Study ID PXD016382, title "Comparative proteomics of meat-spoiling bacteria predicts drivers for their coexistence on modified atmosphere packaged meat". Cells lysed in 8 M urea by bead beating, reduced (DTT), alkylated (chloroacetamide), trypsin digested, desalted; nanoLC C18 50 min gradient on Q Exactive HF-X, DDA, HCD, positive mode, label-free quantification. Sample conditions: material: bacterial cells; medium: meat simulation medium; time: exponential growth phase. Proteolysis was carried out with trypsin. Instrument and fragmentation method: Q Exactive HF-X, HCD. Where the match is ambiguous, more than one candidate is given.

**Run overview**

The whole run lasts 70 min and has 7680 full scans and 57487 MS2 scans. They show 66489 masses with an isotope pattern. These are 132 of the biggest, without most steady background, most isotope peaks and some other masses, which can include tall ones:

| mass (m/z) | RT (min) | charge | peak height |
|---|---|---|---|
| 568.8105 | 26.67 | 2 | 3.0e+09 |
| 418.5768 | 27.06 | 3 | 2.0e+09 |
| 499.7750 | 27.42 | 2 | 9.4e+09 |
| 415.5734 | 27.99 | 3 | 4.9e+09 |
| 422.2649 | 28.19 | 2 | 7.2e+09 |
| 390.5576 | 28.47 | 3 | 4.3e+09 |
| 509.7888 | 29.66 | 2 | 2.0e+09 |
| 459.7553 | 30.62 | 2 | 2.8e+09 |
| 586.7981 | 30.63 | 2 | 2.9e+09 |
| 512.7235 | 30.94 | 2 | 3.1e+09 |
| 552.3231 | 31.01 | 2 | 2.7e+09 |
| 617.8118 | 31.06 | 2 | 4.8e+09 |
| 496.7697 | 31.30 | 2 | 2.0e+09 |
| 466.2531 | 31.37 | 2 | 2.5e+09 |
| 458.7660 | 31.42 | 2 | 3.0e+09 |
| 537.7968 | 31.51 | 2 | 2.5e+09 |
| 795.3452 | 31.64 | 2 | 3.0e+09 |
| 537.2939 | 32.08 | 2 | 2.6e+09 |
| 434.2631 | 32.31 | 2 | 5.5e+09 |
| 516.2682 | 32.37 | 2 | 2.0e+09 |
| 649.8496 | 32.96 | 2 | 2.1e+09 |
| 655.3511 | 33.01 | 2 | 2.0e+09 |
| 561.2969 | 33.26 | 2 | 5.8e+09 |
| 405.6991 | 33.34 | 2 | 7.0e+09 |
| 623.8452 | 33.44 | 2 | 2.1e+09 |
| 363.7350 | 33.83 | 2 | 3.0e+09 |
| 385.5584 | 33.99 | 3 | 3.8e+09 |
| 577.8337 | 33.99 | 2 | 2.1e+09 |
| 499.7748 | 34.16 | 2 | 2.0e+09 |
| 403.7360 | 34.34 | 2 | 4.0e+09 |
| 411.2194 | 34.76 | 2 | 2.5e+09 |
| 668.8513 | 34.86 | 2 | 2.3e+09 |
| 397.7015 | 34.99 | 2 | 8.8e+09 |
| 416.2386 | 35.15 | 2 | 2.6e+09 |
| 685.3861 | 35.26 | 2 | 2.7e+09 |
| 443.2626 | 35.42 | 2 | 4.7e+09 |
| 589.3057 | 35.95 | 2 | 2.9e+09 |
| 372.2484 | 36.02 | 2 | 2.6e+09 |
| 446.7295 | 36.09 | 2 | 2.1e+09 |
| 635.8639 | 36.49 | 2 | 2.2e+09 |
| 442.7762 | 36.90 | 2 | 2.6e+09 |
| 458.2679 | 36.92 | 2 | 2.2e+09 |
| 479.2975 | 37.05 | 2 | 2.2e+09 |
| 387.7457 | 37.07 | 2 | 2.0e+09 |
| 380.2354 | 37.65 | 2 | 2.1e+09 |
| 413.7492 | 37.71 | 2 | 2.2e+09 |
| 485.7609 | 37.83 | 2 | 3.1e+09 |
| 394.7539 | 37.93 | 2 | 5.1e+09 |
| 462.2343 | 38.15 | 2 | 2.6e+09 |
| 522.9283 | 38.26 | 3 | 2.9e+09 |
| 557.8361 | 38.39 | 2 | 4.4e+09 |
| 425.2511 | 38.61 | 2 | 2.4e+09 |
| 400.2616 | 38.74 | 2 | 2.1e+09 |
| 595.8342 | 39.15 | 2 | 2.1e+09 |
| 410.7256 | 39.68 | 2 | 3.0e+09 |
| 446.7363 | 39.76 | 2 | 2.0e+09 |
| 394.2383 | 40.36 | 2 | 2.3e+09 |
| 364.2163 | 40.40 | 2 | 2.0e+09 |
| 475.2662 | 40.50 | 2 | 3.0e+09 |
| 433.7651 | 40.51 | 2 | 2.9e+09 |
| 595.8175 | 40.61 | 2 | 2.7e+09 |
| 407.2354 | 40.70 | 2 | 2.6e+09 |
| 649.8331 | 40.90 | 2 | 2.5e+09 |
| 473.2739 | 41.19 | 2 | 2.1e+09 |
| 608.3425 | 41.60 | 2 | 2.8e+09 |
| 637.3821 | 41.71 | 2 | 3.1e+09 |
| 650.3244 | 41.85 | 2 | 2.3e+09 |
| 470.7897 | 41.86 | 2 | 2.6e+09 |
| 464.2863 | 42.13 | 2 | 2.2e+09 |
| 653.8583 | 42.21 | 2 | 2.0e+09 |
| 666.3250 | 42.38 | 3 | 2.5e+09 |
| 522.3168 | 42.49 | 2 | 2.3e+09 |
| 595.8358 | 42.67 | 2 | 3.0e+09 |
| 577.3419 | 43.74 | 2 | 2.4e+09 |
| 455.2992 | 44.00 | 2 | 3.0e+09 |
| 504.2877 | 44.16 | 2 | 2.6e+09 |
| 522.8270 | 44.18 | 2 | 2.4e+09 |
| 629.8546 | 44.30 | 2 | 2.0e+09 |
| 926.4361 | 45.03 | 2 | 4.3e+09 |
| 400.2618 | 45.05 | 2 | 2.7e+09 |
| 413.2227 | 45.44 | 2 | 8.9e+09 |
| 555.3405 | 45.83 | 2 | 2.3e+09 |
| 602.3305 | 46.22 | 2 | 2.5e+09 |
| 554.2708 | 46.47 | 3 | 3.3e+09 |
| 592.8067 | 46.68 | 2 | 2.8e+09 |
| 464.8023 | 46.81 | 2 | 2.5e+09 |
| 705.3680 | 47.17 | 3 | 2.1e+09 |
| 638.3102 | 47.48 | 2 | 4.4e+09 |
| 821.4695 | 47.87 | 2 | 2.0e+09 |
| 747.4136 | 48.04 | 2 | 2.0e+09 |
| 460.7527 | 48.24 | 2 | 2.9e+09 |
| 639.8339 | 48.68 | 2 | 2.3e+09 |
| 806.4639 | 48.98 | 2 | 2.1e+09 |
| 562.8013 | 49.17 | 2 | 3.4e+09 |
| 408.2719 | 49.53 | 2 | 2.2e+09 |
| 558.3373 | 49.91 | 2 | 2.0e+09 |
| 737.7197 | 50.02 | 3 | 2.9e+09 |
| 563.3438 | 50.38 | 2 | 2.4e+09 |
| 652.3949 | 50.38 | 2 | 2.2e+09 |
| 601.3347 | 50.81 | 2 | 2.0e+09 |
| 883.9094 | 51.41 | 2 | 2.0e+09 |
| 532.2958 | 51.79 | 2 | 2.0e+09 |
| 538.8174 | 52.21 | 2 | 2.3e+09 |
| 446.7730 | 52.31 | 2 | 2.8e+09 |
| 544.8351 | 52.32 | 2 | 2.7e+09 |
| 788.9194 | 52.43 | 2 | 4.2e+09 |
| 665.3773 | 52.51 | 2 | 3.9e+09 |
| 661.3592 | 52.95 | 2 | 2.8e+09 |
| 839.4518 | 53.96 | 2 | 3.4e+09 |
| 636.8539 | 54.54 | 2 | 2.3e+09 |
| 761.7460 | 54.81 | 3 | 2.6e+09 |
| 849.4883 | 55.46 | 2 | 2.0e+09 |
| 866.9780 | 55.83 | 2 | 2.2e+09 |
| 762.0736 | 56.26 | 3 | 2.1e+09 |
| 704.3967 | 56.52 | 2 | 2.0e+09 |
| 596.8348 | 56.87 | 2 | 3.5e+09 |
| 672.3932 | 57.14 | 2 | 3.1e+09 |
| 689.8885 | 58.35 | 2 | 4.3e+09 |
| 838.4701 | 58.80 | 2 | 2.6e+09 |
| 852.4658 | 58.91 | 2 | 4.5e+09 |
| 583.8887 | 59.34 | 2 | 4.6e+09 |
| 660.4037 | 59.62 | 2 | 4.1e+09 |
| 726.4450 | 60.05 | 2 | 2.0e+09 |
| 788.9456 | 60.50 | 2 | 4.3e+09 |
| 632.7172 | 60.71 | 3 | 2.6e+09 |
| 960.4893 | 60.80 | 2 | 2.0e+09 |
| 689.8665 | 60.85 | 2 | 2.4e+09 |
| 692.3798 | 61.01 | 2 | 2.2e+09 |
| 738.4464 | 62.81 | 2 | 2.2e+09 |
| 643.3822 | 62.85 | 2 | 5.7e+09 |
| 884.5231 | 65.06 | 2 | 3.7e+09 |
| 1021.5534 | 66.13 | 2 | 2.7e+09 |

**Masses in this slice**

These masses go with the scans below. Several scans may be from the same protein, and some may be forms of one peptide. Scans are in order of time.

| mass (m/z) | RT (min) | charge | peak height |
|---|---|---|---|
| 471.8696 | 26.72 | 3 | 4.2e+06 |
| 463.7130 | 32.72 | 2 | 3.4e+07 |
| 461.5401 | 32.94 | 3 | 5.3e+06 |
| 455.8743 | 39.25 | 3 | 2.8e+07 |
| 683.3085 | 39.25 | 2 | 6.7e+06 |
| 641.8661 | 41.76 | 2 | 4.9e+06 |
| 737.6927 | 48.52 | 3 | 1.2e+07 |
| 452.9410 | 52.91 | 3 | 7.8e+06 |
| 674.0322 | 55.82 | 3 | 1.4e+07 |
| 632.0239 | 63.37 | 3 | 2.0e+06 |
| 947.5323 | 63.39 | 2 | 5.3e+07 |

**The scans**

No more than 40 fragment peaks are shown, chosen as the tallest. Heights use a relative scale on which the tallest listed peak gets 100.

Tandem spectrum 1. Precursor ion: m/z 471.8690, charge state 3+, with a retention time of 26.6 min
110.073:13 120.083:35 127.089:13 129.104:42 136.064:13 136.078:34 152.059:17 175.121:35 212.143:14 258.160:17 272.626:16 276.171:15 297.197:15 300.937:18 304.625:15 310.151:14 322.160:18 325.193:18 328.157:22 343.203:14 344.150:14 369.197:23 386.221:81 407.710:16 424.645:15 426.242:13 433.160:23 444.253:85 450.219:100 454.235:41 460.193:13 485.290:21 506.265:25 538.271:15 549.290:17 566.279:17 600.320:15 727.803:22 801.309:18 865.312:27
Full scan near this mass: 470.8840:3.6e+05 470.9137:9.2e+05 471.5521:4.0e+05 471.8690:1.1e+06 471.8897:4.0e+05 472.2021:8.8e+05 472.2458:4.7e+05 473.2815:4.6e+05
Match: MM[Dioxidation]HGFNDVQM[Oxidation]R (20%) / M[Dioxidation]MHGFNDVQM[Oxidation]R (15%)
Positional isomers that this scan does not fully resolve.
Source protein: Component of an iron-sulfur oxidase (lutB, A0A1D2KNF7), if the peptide is right
Peaks accounted for (top candidate): y1 = 175.12; y2 = 322.16; y3 = 450.22; y4 = 549.29; y8 3+ = 328.16; b7 = 865.31; b7 2+ = 433.16; y2-CH4SO = 258.16; y3-CH4SO = 386.22; y4-CH4SO = 485.29; y5-CH4SO = 600.32; b7-NH3 2+ = 424.65; H immonium = 110.07; F immonium = 120.08

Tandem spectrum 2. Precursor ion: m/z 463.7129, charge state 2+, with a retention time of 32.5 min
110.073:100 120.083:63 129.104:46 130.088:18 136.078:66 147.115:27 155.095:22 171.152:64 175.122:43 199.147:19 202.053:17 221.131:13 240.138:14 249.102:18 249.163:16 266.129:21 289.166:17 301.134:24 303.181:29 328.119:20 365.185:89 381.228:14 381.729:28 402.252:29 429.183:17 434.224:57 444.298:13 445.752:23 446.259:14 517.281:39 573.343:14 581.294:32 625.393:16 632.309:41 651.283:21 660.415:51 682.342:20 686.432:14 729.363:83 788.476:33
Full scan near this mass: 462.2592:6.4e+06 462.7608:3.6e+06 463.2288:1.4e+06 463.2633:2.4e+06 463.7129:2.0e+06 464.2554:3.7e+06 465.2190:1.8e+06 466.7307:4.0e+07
Match: EDTFMQR (99%)
Source protein: Component of an iron-sulfur oxidase (lutB, A0A1D2KNF7)
Peaks accounted for: y1 = 175.12; y2 = 303.18; y3 = 434.22; y4 = 581.29; y5 = 682.34; b3-H2O = 328.12; F immonium = 120.08

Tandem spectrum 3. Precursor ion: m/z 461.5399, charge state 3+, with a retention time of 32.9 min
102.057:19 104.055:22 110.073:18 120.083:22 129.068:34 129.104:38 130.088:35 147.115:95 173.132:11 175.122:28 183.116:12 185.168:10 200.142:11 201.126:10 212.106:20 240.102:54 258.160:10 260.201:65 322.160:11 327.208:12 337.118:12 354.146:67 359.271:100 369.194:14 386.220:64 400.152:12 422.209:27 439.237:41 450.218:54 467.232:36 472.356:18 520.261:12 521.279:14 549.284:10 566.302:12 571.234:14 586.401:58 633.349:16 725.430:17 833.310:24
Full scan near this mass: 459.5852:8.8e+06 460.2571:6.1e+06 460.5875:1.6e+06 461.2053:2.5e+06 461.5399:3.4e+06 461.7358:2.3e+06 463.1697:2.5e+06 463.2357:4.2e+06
Match: MMHGFNDVQM[Oxidation]R with an M+1 precursor (80%)
Source protein: Component of an iron-sulfur oxidase (lutB, A0A1D2KNF7), if the peptide is right
Peaks accounted for: y1 = 175.12; y2 = 322.16; y3 = 450.22; y4 = 549.28; b3 = 400.15; b7 = 833.31; y2-CH4SO = 258.16; y3-CH4SO = 386.22; M immonium = 104.06; H immonium = 110.07; F immonium = 120.08

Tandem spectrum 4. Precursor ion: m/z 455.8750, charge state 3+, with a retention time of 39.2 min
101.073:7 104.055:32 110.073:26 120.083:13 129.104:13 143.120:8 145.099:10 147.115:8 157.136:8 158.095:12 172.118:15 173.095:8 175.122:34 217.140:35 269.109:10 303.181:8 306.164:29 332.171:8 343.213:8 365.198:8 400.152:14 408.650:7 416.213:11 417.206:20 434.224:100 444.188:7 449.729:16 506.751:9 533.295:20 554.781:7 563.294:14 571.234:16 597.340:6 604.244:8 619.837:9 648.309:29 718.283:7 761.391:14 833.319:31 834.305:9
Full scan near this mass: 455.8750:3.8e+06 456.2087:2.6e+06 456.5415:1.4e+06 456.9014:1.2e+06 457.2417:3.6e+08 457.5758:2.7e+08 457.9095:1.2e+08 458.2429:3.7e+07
Match: MMHGFNDVQMR (99%)
Source protein: Component of an iron-sulfur oxidase (lutB, A0A1D2KNF7)
Peaks accounted for: y1 = 175.12; y2 = 306.16; y3 = 434.22; y4 = 533.30; b3 = 400.15; b5 = 604.24; b6 = 718.28; b7 = 833.32; y1-NH3 = 158.10; y3-H2O = 416.21; b7-NH3 2+ = 408.65; internal-MH = 269.11; Q immonium = 101.07; M immonium = 104.06; H immonium = 110.07; F immonium = 120.08

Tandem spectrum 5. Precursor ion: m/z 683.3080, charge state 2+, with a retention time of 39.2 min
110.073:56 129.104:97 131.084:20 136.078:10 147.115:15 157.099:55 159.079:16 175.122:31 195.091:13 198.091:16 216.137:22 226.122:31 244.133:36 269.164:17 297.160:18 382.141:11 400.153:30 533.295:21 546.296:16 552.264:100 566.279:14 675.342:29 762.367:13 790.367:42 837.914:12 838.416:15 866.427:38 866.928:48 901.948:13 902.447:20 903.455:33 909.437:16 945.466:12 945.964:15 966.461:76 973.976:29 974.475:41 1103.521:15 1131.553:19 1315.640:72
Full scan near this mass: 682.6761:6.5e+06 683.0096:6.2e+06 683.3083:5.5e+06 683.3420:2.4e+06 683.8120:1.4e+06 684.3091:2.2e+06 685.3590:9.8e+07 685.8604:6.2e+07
The same neutral mass as scan 4, in a different charge state and at about the same time. The peaks in common include that scan's b3, y1 and y4.
Match: MMHGFNDVQMR (99%)
Source protein: Component of an iron-sulfur oxidase (lutB, A0A1D2KNF7)
Peaks accounted for: y1 = 175.12; y4 = 533.30; y6 = 762.37; y7 = 909.44; y8 = 966.46; y9 = 1103.52; y9 2+ = 552.26; b3 = 400.15; b3-H2O = 382.14; H immonium = 110.07

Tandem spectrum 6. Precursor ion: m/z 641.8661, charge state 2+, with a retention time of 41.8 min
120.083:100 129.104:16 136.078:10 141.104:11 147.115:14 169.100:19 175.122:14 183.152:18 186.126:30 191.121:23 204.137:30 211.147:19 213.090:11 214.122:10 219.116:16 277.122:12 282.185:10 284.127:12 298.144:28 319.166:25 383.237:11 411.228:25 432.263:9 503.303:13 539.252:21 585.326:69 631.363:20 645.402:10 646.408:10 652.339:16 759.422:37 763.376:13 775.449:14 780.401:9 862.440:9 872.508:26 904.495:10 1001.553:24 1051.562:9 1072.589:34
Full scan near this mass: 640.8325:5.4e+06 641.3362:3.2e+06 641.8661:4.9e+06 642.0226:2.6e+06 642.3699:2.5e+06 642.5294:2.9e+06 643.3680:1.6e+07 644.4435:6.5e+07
Match: LPAEIQQASGIR (99%)
Source protein: Hydrolase (BTBSAS_300013, A0A1D2KFI1)
Peaks accounted for: y1 = 175.12; y4 = 432.26; y5 = 503.30; y6 = 631.36; y7 = 759.42; y8 = 872.51; y9 = 1001.55; y10 = 1072.59; y11 2+ = 585.33; b2 = 211.15; b3 = 282.19; b4 = 411.23; a2 = 183.15; a4 = 383.24; internal-PAE = 298.14

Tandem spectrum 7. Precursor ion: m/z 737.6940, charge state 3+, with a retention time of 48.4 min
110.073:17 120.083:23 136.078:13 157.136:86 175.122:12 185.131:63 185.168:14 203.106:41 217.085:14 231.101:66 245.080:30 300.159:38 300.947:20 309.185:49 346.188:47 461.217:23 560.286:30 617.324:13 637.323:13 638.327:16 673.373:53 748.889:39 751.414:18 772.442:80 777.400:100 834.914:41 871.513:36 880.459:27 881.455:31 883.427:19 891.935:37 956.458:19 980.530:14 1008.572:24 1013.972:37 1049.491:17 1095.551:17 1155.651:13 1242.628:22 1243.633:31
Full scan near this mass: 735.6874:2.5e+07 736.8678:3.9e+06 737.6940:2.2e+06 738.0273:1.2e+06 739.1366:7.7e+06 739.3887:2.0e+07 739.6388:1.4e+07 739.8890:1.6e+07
Match: LADENDGPEDFHVVIVDNGR (99%)
Source protein: Component of an iron-sulfur oxidase (lutB, A0A1D2KNF7)
Peaks accounted for: y1 = 175.12; y3 = 346.19; y4 = 461.22; y5 = 560.29; y6 = 673.37; y7 = 772.44; y8 = 871.51; y9 = 1008.57; y10 = 1155.65; y13 2+ = 748.89; y14 2+ = 777.40; y15 2+ = 834.91; y16 2+ = 891.94; y17 2+ = 956.46; y18 2+ = 1013.97; y19 2+ = 1049.49; b2 = 185.13; b3 = 300.16; y16-NH3 2+ = 883.43; a2 = 157.14; internal-DE-CO = 217.09; internal-DE = 245.08; H immonium = 110.07; F immonium = 120.08

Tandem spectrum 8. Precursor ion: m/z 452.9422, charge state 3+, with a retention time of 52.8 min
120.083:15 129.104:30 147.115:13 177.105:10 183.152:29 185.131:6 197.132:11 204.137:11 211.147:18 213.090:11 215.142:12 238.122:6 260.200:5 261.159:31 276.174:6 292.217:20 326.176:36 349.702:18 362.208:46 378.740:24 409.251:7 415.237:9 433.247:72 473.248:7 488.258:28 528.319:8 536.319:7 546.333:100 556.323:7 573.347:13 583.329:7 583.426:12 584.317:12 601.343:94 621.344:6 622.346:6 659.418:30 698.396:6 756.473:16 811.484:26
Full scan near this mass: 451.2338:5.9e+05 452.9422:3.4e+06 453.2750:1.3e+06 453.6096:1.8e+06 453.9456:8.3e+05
Match: KFPDLPIIATGGK (99%)
Source protein: Hydrolase (BTBSAS_300013, A0A1D2KFI1)
Peaks accounted for: y1 = 147.12; y2 = 204.14; y3 = 261.16; y4 = 362.21; y5 = 433.25; y6 = 546.33; y7 = 659.42; y8 = 756.47; y8 2+ = 378.74; b2 = 276.17; b4 = 488.26; b5 = 601.34; b6 = 698.40; b6 2+ = 349.70; b7 = 811.48; y1-H2O = 129.10; y5-H2O = 415.24; y6-H2O = 528.32; b5-H2O = 583.33; b5-NH3 = 584.32; a5 = 573.35; internal-LP-CO = 183.15; internal-IA = 185.13; internal-LP = 211.15; internal-PD = 213.09; internal-PDL = 326.18; internal-FPDL = 473.25; internal-PDLPI = 536.32; F immonium = 120.08

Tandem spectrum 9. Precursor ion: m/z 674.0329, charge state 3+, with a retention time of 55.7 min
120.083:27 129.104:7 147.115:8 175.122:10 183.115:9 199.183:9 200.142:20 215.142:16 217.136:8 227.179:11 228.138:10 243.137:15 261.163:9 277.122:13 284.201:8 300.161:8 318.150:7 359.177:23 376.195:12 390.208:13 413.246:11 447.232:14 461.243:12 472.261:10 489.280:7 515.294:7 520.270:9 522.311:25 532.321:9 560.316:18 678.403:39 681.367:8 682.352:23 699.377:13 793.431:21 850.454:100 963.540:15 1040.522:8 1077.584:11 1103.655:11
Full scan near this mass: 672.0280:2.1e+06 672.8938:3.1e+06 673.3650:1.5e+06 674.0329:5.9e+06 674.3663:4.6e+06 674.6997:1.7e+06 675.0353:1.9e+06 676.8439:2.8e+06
Match: QVDKEVPFNIGDGVSFIR (99%)
Source protein: DUF2187 domain-containing protein (BTBSAS_100007, A0A1D2KIE5)
Peaks accounted for: y1 = 175.12; y4 = 522.31; y6 = 678.40; y7 = 793.43; y8 = 850.45; y9 = 963.54; y10 = 1077.58; b2 = 228.14; b6 = 699.38; b6-H2O = 681.37; b6-NH3 = 682.35; b7-NH3 2+ = 390.21; b9-NH3 = 1040.52; b9-H2O 2+ = 520.27; a2 = 200.14; internal-FI = 261.16; internal-PFN = 359.18; internal-PFNI = 472.26; F immonium = 120.08

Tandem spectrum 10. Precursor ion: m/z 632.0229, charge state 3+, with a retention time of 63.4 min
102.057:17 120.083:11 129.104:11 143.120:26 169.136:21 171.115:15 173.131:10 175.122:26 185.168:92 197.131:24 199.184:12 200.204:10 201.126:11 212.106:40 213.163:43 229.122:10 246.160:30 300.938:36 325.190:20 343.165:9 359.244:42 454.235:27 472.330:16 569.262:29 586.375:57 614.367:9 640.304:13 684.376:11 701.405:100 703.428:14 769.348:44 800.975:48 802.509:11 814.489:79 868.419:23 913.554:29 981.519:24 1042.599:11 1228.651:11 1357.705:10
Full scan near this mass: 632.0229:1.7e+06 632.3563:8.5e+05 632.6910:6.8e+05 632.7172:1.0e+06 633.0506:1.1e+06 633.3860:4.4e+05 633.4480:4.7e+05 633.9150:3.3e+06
Match: IVPNIEDAEVLDNLLAR (99%)
Source protein: Component of an iron-sulfur oxidase (lutB, A0A1D2KNF7)
Peaks accounted for: y1 = 175.12; y2 = 246.16; y3 = 359.24; y4 = 472.33; y5 = 586.38; y6 = 701.41; y7 = 814.49; y8 = 913.55; y9 = 1042.60; y12 = 1357.71; b2 = 213.16; y6-NH3 = 684.38; a2 = 185.17; internal-VP-CO = 169.14; internal-VP = 197.13; internal-EV-CO = 201.13; internal-PN = 212.11; internal-EV = 229.12; internal-PNI = 325.19; internal-LDN = 343.17; internal-PNIE = 454.24; internal-PNIED = 569.26; internal-PNIEDA = 640.30; E immonium = 102.06

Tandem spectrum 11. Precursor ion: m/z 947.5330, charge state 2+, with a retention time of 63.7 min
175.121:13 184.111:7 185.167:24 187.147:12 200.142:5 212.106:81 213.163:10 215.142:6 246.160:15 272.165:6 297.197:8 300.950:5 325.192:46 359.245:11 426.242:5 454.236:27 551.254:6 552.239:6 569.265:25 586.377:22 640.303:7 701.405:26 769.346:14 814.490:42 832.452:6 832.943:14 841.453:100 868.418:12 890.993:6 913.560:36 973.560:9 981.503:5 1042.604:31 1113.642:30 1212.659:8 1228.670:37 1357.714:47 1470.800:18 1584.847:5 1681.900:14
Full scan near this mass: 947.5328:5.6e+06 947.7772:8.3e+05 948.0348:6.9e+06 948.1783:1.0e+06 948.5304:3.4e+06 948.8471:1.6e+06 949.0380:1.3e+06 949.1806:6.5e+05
Same neutral mass as scan 10, at another charge and at about the same time. The peaks in common include that scan's y2, y3, y5, y6, y7, y8, y9 and y12.
Match: IVPNIEDAEVLDNLLAR (99%)
Source protein: Component of an iron-sulfur oxidase (lutB, A0A1D2KNF7)
Peaks accounted for: y1 = 175.12; y2 = 246.16; y3 = 359.25; y5 = 586.38; y6 = 701.41; y7 = 814.49; y8 = 913.56; y9 = 1042.60; y10 = 1113.64; y11 = 1228.67; y12 = 1357.71; y13 = 1470.80; y14 = 1584.85; y15 = 1681.90; y15 2+ = 841.45; y16 2+ = 890.99; b2 = 213.16; b9 = 981.50; y15-H2O 2+ = 832.45; y15-NH3 2+ = 832.94; a2 = 185.17; internal-PN-CO = 184.11; internal-PN = 212.11; internal-PNI = 325.19; internal-PNIE = 454.24; internal-PNIED = 569.27; internal-PNIEDA = 640.30

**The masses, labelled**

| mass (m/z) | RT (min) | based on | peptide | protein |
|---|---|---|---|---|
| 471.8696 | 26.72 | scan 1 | MM[Dioxidation]HGFNDVQM[Oxidation]R (only a guess) | lutB, if the peptide is right |
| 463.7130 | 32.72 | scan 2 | EDTFMQR | lutB |
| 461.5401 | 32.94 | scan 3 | MMHGFNDVQM[Oxidation]R with an M+1 precursor (uncertain) | lutB, if the peptide is right |
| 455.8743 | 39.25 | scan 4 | MMHGFNDVQMR | lutB |
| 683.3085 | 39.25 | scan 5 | MMHGFNDVQMR | lutB |
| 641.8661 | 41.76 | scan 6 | LPAEIQQASGIR | Hydrolase (A0A1D2KFI1) |
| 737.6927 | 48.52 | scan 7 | LADENDGPEDFHVVIVDNGR | lutB |
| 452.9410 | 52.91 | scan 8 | KFPDLPIIATGGK | Hydrolase (A0A1D2KFI1) |
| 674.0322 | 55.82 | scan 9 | QVDKEVPFNIGDGVSFIR | DUF2187 domain-containing protein (A0A1D2KIE5) |
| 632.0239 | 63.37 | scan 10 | IVPNIEDAEVLDNLLAR | lutB |
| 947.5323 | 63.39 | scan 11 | IVPNIEDAEVLDNLLAR | lutB |

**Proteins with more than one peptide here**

- Scans 2, 4, 5, 7, 10 and 11: 4 peptides of Component of an iron-sulfur oxidase (lutB, A0A1D2KNF7). These scans cover residues 19-25, 246-262, 280-299 and 396-406 of its 494 residues. Scans 1 and 3 may belong here too.
- Scans 6 and 8: 2 peptides of Hydrolase (BTBSAS_300013, A0A1D2KFI1). These scans cover residues 23-34 and 175-187 of its 234 residues.